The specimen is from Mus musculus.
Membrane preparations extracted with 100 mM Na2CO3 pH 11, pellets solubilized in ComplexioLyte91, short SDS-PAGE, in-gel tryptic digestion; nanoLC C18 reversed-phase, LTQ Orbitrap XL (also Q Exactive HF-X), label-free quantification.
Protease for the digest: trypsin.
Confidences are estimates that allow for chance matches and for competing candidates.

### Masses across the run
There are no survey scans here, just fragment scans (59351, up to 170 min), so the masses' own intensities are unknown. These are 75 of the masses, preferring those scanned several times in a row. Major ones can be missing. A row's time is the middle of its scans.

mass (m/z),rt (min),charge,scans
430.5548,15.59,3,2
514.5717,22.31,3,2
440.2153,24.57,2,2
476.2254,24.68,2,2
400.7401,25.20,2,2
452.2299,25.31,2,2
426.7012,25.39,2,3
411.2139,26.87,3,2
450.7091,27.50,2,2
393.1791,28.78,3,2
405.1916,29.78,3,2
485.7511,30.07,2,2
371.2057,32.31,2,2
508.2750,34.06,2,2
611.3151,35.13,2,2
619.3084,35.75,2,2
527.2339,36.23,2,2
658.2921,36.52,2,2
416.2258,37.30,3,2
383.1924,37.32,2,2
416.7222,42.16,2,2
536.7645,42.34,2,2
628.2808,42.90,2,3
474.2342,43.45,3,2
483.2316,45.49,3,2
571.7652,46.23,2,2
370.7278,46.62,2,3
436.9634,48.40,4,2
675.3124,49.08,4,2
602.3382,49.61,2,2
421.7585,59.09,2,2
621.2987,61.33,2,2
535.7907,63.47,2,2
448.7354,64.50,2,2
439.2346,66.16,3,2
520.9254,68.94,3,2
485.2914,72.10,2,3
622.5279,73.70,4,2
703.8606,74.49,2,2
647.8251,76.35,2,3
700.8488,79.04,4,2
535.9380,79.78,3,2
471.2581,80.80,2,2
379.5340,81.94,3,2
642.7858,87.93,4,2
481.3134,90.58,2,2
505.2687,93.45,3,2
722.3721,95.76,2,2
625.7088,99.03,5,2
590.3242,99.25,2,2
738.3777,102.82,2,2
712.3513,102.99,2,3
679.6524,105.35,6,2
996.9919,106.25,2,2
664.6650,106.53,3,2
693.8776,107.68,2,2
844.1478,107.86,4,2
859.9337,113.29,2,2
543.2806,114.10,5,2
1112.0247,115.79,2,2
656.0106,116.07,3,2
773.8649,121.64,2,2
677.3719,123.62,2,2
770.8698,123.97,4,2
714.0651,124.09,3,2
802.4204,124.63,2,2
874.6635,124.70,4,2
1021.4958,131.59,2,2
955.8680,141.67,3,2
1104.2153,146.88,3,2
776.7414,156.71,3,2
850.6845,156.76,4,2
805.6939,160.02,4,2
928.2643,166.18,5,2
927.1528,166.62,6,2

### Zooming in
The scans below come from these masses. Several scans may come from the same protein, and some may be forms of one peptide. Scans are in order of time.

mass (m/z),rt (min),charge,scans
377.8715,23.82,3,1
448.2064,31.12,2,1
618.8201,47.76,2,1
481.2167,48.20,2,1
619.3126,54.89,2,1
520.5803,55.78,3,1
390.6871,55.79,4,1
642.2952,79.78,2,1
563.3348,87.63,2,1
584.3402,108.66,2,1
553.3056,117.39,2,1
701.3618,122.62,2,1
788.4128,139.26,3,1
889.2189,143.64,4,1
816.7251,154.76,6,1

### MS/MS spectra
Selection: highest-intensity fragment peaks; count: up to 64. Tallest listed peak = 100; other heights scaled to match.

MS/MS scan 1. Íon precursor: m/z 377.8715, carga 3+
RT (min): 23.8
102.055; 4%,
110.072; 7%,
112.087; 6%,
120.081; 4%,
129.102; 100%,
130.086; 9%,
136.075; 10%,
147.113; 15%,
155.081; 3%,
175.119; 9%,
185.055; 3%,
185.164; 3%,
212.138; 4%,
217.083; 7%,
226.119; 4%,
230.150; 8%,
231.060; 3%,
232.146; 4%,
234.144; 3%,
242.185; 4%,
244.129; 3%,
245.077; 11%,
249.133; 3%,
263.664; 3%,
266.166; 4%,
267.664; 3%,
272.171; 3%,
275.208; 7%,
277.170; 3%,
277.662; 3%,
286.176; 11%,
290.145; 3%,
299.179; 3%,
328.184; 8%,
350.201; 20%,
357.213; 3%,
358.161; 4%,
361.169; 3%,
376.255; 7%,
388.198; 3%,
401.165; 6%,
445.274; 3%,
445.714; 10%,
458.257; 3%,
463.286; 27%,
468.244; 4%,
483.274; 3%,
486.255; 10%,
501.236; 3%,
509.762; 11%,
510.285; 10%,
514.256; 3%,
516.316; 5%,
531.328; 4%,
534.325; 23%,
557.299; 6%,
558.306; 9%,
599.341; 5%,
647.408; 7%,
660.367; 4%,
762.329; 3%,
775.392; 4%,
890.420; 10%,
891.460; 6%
Potential peptides: {"IKDDEIRDK": "99%"}
Ion assignments: {"147.11": "y1", "531.33": "y4", "266.17": "y4^2", "660.37": "y5", "775.39": "y6", "388.20": "y6^2", "890.42": "y7", "445.71": "y7^2", "509.76": "y8^2", "242.19": "b2", "357.21": "b3", "129.10": "y1-18", "130.09": "y1-17", "244.13": "y2-18", "102.06": "immonium E", "112.09": "immonium R-17"}

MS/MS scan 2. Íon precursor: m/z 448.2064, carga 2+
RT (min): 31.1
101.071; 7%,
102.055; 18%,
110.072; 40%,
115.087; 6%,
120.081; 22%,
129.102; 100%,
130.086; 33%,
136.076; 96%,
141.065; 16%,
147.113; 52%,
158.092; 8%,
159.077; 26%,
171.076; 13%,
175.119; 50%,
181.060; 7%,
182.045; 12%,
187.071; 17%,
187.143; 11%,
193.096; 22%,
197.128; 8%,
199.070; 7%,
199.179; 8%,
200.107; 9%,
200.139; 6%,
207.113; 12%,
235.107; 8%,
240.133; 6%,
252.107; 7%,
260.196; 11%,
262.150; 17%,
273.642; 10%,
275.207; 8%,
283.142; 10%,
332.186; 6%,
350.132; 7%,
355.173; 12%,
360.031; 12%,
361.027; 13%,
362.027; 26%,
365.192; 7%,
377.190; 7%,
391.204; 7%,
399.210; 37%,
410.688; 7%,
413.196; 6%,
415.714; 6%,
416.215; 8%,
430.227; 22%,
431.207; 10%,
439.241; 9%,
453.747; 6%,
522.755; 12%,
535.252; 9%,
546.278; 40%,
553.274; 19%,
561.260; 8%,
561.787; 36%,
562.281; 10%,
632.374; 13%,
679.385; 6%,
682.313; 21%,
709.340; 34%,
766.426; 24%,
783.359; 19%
Potential peptides: {"GEYFHSR": "99%"}
Ion assignments: {"175.12": "y1", "262.15": "y2", "399.21": "y3", "546.28": "y4", "273.64": "y4^2", "709.34": "y5", "355.17": "y5^2", "187.07": "b2", "350.13": "b3", "158.09": "y1-17", "410.69": "y6-18^2", "159.08": "a2", "102.06": "immonium E", "110.07": "immonium H", "120.08": "immonium F", "136.08": "immonium Y"}

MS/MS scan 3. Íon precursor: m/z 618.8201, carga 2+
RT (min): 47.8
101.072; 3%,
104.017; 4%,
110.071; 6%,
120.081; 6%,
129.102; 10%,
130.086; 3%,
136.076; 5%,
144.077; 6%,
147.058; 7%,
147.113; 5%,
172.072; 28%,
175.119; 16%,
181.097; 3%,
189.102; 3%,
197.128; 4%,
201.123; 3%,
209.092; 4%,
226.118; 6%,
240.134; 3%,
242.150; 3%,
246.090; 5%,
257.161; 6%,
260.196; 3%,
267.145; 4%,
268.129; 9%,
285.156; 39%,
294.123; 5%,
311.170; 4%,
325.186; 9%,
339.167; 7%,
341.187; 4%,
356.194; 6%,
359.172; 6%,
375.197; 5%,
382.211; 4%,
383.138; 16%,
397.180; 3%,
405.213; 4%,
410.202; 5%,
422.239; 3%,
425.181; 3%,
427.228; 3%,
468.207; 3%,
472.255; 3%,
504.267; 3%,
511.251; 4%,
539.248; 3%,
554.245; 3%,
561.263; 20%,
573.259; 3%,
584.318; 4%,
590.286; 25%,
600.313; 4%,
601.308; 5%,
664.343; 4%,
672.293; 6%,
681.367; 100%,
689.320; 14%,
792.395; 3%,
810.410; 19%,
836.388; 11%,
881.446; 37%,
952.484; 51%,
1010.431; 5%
Potential peptides: {"NGLAAEPGPTGPR": "99%"}
Ion assignments: {"175.12": "y1", "584.32": "y6", "681.37": "y7", "341.19": "y7^2", "810.41": "y8", "881.45": "y9", "952.48": "y10", "172.07": "b2", "285.16": "b3", "356.19": "b4", "427.23": "b5", "664.34": "y7-17", "792.40": "y8-18", "267.15": "b3-18", "268.13": "b3-17", "339.17": "b4-17", "410.20": "b5-17", "539.25": "b6-17", "144.08": "a2", "257.16": "a3", "242.15": "int. GLA"}

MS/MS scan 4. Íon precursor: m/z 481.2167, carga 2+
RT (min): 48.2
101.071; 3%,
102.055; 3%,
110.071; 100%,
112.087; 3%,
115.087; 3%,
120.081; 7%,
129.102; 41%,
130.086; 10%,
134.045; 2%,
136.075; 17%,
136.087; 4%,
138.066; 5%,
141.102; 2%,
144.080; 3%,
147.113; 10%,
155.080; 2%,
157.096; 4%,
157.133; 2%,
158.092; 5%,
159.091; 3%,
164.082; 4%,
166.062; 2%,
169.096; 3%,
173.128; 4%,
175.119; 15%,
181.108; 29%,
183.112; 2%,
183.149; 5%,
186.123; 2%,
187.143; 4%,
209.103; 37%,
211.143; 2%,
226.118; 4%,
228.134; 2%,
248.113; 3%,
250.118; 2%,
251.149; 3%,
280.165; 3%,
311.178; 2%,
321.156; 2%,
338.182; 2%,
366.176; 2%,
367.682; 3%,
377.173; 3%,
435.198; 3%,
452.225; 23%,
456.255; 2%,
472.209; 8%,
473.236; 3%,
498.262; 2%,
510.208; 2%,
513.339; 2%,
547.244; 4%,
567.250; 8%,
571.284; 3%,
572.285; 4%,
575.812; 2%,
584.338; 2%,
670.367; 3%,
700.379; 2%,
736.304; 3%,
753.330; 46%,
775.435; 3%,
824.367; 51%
Potential peptides: {"HAWDNYR": "99%"}
Ion assignments: {"175.12": "y1", "338.18": "y2", "452.23": "y3", "567.25": "y4", "753.33": "y5", "377.17": "y5^2", "824.37": "y6", "209.10": "b2", "510.21": "b4", "158.09": "y1-17", "321.16": "y2-17", "435.20": "y3-17", "736.30": "y5-17", "181.11": "a2", "472.21": "parent-18^2", "110.07": "immonium H", "112.09": "immonium R-17", "136.08": "immonium Y", "159.09": "immonium W"}

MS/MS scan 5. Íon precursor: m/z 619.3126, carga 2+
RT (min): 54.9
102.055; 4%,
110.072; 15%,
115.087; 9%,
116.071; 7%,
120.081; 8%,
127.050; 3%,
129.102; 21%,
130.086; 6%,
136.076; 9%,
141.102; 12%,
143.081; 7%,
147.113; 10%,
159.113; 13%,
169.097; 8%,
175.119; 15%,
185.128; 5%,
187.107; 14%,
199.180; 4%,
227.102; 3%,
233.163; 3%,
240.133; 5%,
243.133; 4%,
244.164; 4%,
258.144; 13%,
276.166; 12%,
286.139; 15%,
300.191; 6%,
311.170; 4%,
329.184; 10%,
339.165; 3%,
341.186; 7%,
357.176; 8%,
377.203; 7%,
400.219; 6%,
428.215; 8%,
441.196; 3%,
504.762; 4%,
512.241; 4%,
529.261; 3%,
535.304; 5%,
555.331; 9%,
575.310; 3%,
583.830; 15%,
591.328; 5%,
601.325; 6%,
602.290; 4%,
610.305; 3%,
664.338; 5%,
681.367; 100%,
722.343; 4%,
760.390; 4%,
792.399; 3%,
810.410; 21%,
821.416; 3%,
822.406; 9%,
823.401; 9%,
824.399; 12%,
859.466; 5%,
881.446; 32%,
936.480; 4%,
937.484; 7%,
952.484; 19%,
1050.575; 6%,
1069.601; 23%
Relative to scan 3, the neutral mass is about 0.98 Da heavier. The peaks in common include that scan's y1, y7, y7^2, y8, y9 and y10. Moved by the same mass: scan 3's b3 to 286.14, b4 to 357.18, b5 to 428.22.
Potential peptides: {"N(+0.98)GLAAEPGPTGPR": "85%", "none of these": "15%"}
Ion assignments: {"175.12": "y1", "681.37": "y7", "341.19": "y7^2", "810.41": "y8", "881.45": "y9", "952.48": "y10", "286.14": "b3", "357.18": "b4", "428.22": "b5", "664.34": "y7-17", "792.40": "y8-18", "339.17": "b4-18", "258.14": "a3", "329.18": "a4", "400.22": "a5", "610.31": "parent-18^2", "115.09": "int. AA-28", "143.08": "int. AA", "185.13": "int. LA", "227.10": "int. EP", "102.06": "immonium E"}

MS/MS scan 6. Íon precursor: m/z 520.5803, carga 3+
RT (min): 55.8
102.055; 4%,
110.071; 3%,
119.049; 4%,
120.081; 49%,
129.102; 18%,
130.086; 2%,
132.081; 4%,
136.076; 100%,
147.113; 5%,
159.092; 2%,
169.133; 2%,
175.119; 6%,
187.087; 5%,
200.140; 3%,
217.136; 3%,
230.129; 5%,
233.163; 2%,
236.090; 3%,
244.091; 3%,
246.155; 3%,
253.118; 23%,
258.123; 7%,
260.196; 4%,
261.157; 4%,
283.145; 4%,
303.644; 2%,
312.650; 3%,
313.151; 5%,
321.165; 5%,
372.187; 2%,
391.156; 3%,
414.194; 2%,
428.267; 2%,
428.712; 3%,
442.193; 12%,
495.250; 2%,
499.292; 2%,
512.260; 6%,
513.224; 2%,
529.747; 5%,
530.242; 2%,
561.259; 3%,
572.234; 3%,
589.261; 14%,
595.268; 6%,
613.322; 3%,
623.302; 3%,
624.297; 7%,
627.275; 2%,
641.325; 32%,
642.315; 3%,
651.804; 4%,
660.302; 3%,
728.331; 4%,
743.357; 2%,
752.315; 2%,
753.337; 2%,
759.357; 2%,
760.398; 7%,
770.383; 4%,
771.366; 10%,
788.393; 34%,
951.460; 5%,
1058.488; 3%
Potential peptides: {"AWLMSDKTDHEAR": "90%"}
Ion assignments: {"175.12": "y1", "246.16": "y2", "512.26": "y4", "627.28": "y5", "728.33": "y6", "428.71": "y7^2", "1058.49": "y9", "529.75": "y9^2", "595.27": "y10^2", "651.80": "y11^2", "258.12": "b2", "230.13": "a2", "102.06": "immonium E", "110.07": "immonium H", "159.09": "immonium W"}

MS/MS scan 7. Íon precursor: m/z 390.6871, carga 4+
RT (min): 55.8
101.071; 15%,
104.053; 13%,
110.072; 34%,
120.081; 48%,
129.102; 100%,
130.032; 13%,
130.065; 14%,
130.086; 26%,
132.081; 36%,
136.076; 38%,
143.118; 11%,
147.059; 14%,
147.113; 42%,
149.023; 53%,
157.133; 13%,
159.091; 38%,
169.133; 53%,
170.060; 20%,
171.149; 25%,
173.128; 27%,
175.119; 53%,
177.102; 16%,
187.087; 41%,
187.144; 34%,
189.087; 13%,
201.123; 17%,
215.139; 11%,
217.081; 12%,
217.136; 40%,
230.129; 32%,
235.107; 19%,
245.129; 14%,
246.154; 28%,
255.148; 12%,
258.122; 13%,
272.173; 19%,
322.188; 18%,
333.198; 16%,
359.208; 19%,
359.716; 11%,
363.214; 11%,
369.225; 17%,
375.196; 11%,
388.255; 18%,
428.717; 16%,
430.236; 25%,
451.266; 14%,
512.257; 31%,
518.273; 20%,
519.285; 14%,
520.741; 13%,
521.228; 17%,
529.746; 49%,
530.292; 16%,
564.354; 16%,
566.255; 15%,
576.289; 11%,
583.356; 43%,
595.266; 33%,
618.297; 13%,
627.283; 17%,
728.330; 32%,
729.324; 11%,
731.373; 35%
Same neutral mass as scan 6, in a different charge state and at about the same time. The peaks in common include that scan's y1, y2, y4, y5, y6, y7^2, y9^2 and y10^2.
Potential peptides: {"AWLMSDKTDHEAR": "99%"}
Ion assignments: {"175.12": "y1", "246.15": "y2", "375.20": "y3", "512.26": "y4", "627.28": "y5", "728.33": "y6", "428.72": "y7^2", "529.75": "y9^2", "595.27": "y10^2", "258.12": "b2", "520.74": "y9-18^2", "521.23": "y9-17^2", "230.13": "a2", "104.05": "immonium M", "110.07": "immonium H", "159.09": "immonium W"}

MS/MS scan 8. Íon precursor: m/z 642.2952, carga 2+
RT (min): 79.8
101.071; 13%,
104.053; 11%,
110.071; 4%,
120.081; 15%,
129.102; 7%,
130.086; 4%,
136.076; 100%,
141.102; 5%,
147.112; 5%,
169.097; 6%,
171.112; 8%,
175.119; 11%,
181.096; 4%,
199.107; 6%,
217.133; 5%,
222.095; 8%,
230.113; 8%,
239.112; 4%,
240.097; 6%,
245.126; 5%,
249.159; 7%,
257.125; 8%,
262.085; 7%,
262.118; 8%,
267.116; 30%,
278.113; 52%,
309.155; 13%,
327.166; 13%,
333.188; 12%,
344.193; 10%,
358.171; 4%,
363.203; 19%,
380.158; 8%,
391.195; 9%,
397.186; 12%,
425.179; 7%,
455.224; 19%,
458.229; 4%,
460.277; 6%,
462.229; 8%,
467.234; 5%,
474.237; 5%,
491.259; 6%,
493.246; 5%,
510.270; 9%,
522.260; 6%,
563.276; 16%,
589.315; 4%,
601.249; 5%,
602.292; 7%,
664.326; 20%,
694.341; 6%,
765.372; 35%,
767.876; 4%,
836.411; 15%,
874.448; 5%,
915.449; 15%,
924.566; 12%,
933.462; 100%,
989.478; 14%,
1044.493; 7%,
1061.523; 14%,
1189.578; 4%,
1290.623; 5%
Potential peptides: {"MYDDAVEAIEK": "99%"}
Ion assignments: {"147.11": "y1", "460.28": "y4", "589.32": "y5", "874.45": "y8", "989.48": "y9", "129.10": "y1-18", "130.09": "y1-17", "267.12": "a2", "104.05": "immonium M", "136.08": "immonium Y"}
Further peaks fit a co-eluting peptide: GGYIFPTQQPATTTEASR, 3+, precursor 642.32. Ions: y1 175.12, b3 278.11, y3 333.19, b4 391.20, y4 462.23, y5 563.28, y6 664.33, y7 765.37, y8 836.41, y9 933.46, y10 1061.52, y11 1189.58, y12 1290.62

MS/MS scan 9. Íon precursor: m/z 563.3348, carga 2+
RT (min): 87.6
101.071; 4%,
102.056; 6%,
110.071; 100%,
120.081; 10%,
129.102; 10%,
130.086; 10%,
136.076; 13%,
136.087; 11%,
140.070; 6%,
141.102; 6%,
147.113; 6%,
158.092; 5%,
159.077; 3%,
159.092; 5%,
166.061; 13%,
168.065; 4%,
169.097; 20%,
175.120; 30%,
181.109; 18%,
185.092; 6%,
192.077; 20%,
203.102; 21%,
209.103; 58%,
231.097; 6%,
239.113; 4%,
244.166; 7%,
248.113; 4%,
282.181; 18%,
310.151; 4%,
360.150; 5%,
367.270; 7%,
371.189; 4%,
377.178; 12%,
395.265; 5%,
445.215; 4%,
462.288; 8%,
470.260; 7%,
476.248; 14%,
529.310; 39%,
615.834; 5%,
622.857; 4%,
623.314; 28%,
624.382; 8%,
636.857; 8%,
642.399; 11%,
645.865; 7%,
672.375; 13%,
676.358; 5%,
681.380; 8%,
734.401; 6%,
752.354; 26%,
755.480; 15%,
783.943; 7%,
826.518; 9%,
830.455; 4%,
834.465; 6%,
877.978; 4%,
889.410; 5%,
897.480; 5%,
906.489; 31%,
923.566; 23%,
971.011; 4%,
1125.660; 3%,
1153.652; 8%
Potential peptides: {"TTPALLPLSGR": "99%"}
Ion assignments: {"175.12": "y1", "529.31": "y5", "642.40": "y6", "755.48": "y7", "826.52": "y8", "923.57": "y9", "462.29": "y9^2", "203.10": "b2", "371.19": "b4", "158.09": "y1-17", "624.38": "y6-18", "185.09": "b2-18", "1125.66": "parent", "282.18": "int. PAL", "395.27": "int. PALL"}
Further peaks fit a co-eluting peptide: AHTEGSTVVRPLLHEFVSDR, 4+, precursor 563.30. Ions: b2 209.10, b3 310.15, y3 377.18, y4 476.25, y5 623.31, y6 752.35

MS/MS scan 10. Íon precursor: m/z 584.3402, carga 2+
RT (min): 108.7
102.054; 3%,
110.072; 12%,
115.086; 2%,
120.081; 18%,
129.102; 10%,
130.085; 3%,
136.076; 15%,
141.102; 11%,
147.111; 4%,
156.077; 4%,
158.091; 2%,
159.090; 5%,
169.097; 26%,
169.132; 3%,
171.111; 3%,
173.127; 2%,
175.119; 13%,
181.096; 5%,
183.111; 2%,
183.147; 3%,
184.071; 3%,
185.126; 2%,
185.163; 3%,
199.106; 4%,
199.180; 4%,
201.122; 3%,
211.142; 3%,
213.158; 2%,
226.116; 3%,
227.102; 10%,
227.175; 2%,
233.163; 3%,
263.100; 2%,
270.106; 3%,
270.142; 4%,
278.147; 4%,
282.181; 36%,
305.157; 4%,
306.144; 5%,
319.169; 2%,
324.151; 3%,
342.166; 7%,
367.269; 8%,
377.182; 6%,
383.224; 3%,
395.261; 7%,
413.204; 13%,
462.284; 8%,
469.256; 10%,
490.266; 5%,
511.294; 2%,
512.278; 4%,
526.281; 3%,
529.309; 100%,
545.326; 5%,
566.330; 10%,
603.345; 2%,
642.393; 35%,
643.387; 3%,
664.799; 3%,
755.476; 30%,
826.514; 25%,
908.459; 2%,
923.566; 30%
Compared with scan 9, this peptide measures about 42.01 Da heavier. Recurring here: scan 9's y1, y5, y6, y7, y8, y9 and y9^2. Moved by the same mass: scan 9's b4 to 413.20.
Potential peptides: {"(+42.01)-TTPALLPLSGR": "99%"}
Ion assignments: {"175.12": "y1", "319.17": "y3", "529.31": "y5", "642.39": "y6", "755.48": "y7", "826.51": "y8", "923.57": "y9", "462.28": "y9^2", "342.17": "b3", "413.20": "b4", "526.28": "b5", "158.09": "y1-17", "511.29": "y5-18", "512.28": "y5-17", "227.10": "b2-18", "141.10": "int. PA-28", "169.10": "int. PA", "171.11": "int. TP-28", "173.13": "int. LS-28", "181.10": "int. TP-18", "183.11": "int. LS-18", "183.15": "int. LP-28", "185.13": "int. AL", "199.11": "int. TP", "199.18": "int. LL-28", "201.12": "int. LS", "211.14": "int. LP", "227.18": "int. LL", "270.14": "int. TPA", "282.18": "int. PAL"}

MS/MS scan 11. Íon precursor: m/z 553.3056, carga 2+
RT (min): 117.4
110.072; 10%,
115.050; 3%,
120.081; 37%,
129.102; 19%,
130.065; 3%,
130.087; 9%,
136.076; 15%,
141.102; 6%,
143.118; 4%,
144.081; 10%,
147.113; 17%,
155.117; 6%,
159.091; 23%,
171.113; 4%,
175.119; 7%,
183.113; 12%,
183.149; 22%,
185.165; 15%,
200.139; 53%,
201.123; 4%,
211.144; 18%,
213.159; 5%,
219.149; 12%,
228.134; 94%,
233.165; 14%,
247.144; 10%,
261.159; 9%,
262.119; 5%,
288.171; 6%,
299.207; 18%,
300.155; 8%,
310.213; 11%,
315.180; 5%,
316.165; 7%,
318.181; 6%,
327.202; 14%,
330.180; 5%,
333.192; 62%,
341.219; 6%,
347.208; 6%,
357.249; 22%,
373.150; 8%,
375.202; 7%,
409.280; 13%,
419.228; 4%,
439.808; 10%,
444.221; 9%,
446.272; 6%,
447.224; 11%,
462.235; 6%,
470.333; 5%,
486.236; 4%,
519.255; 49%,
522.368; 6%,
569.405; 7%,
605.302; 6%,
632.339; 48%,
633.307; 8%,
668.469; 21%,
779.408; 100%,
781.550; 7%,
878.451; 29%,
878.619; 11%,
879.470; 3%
Potential peptides: {"GGLVFIGEWK": "99%"}
Ion assignments: {"147.11": "y1", "333.19": "y2", "462.24": "y3", "519.26": "y4", "632.34": "y5", "779.41": "y6", "115.05": "b2", "228.13": "b3", "327.20": "b4", "129.10": "y1-18", "130.09": "y1-17", "315.18": "y2-18", "316.17": "y2-17", "444.22": "y3-18", "200.14": "a3", "299.21": "a4", "143.12": "int. GL-28", "171.11": "int. GL", "185.17": "int. LV-28", "213.16": "int. LV", "219.15": "int. VF-28", "233.17": "int. FI-28", "247.14": "int. VF", "261.16": "int. FI", "300.16": "int. IGE", "318.18": "int. FIG", "373.15": "int. GEW", "447.22": "int. FIGE", "486.24": "int. IGEW", "120.08": "immonium F", "159.09": "immonium W"}

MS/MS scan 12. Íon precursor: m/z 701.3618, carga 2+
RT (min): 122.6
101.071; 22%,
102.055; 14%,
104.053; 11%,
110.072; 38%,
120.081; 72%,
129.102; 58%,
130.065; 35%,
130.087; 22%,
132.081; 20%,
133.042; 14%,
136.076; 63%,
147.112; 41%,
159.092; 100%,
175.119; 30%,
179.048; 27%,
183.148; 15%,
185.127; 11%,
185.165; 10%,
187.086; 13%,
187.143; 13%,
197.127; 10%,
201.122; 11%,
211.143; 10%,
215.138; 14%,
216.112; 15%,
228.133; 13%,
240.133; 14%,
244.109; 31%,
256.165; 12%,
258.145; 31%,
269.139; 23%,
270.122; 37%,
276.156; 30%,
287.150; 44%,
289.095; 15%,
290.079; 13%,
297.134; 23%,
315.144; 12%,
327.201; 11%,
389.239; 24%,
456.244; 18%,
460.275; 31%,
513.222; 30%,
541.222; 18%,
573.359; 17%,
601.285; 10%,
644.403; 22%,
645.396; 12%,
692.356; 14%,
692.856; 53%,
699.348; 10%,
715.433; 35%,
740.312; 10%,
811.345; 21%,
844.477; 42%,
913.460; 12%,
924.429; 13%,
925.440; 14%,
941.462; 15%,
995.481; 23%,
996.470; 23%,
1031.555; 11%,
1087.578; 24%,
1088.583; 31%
Potential peptides: {"QWGWEAALAIEK": "99%"}
Ion assignments: {"147.11": "y1", "276.16": "y2", "389.24": "y3", "460.28": "y4", "573.36": "y5", "644.40": "y6", "715.43": "y7", "844.48": "y8", "1087.58": "y10", "315.14": "b2", "129.10": "y1-18", "130.09": "y1-17", "258.15": "y2-18", "297.13": "b2-18", "541.22": "b4-17", "740.31": "b6-18", "811.35": "b7-18", "924.43": "b8-18", "995.48": "b9-18", "101.07": "a1", "287.15": "a2", "692.36": "parent-18^2", "185.13": "int. AL", "216.11": "int. WG-28", "244.11": "int. WG", "256.17": "int. AAL", "327.20": "int. AALA", "102.06": "immonium E", "159.09": "immonium W", "925.44": "b8-18 iso1", "1088.58": "y10 iso1"}

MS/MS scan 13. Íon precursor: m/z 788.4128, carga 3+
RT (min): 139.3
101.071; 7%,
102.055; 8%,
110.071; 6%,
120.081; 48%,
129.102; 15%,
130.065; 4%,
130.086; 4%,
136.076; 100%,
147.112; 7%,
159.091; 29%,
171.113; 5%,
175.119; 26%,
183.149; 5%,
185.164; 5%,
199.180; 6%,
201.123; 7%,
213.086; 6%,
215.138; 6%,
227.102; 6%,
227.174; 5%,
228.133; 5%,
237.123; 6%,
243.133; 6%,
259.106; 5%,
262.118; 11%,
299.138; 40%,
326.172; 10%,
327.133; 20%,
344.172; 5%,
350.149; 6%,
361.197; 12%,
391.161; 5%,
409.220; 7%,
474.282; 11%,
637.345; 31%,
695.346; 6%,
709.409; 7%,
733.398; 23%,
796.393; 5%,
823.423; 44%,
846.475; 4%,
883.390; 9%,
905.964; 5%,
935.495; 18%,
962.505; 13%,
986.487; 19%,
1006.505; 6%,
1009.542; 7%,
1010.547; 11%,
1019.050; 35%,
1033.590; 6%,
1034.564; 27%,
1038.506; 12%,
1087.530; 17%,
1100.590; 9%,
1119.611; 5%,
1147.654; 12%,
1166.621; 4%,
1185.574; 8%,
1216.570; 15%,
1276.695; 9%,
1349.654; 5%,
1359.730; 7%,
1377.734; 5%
Potential peptides: {"YYILRPEVIETYWYLWR": "99%"}
Ion assignments: {"175.12": "y1", "361.20": "y2", "474.28": "y3", "637.35": "y4", "823.42": "y5", "986.49": "y6", "1087.53": "y7", "1216.57": "y8", "905.96": "y13^2", "962.51": "y14^2", "1019.05": "y15^2", "1100.59": "y16^2", "327.13": "b2", "935.50": "b7", "1034.56": "b8", "1147.65": "b9", "1276.70": "b10", "1377.73": "b11", "344.17": "y2-17", "1359.73": "b11-18", "299.14": "a2", "199.18": "int. IL-28", "215.14": "int. IE-28", "227.10": "int. PE", "227.17": "int. IL", "243.13": "int. IE", "326.17": "int. PEV", "350.15": "int. YW", "102.06": "immonium E", "136.08": "immonium Y", "159.09": "immonium W"}

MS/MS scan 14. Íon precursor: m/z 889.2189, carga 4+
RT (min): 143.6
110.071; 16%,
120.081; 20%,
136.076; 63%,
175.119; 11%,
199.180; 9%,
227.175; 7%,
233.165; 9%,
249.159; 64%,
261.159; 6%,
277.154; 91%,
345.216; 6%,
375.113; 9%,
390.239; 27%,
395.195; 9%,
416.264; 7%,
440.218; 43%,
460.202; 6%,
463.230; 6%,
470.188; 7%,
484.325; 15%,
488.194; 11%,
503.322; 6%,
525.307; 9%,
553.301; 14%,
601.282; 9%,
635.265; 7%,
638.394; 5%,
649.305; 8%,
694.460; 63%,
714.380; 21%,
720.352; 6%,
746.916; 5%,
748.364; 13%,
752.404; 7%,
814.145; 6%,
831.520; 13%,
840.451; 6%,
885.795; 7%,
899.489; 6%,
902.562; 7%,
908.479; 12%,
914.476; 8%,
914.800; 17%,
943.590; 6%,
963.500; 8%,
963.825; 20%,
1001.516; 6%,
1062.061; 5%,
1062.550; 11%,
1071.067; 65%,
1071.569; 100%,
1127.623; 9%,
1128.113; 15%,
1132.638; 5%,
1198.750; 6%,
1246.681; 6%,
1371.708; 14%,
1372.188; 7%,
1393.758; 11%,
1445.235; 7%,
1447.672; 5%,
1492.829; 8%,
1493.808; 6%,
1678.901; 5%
Potential peptides: {"YLYLLFSGDDLLPLDHWVFNTEAHPLPVLR": "99%"}
Ion assignments: {"175.12": "y1", "484.33": "y4", "694.46": "y6", "831.52": "y7", "416.26": "y7^2", "902.56": "y8", "1132.64": "y10", "1246.68": "y11", "1393.76": "y12", "1492.83": "y13", "746.92": "y13^2", "1678.90": "y14", "908.48": "y15^2", "1071.07": "y18^2", "714.38": "y18^3", "914.48": "y24^3", "963.50": "y25^3", "277.15": "b2", "440.22": "b3", "553.30": "b4", "899.49": "y15-18^2", "1062.06": "y18-18^2", "1062.55": "y18-17^2", "249.16": "a2", "525.31": "a4", "199.18": "int. LL-28", "227.18": "int. LL", "233.17": "int. LF-28", "261.16": "int. LF", "375.11": "int. SGDD", "390.24": "int. LYL", "463.23": "int. PLDH", "503.32": "int. LYLL", "649.31": "int. PLDHW", "110.07": "immonium H", "120.08": "immonium F", "136.08": "immonium Y", "1071.57": "y18^2 iso1"}

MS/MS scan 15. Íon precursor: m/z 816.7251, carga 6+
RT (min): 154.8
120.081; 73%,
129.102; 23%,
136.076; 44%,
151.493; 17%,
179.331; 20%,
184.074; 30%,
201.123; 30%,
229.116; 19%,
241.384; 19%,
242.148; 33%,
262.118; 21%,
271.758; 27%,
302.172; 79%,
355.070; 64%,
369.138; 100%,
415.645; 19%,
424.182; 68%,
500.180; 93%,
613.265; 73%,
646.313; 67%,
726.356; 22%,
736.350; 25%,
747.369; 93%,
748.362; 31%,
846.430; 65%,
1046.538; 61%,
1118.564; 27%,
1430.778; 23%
Potential peptides: none found

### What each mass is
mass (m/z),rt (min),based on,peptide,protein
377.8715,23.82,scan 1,IKDDEIRDK,Tmem63b
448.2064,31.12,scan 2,GEYFHSR,Fmo1
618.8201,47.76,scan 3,NGLAAEPGPTGPR,Sgpp1
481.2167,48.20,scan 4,HAWDNYR,Man1a2
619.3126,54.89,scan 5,N(+0.98)GLAAEPGPTGPR,Sgpp1
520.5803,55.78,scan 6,AWLMSDKTDHEAR,Man1a2
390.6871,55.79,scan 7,AWLMSDKTDHEAR,Man1a2
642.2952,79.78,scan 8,MYDDAVEAIEK,Man1a2
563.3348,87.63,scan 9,TTPALLPLSGR,Man1a2
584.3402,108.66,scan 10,(+42.01)-TTPALLPLSGR,Man1a2
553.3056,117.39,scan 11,GGLVFIGEWK,Man1a2
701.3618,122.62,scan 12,QWGWEAALAIEK,Man1a2
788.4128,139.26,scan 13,YYILRPEVIETYWYLWR,Man1a2
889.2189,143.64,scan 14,YLYLLFSGDDLLPLDHWVFNTEAHPLPVLR,Man1a2
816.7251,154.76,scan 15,unlabelled,-

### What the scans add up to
- Scans 4, 6, 7, 8, 9, 10, 11, 12, 13 and 14: 8 peptides of Mannosyl-oligosaccharide 1,2-alpha-mannosidase IB (Man1a2, P39098). These scans cover residues 2-12, 190-196, 408-420, 422-432, 440-449, 527-543, 552-563 and 599-628 of its 641 residues.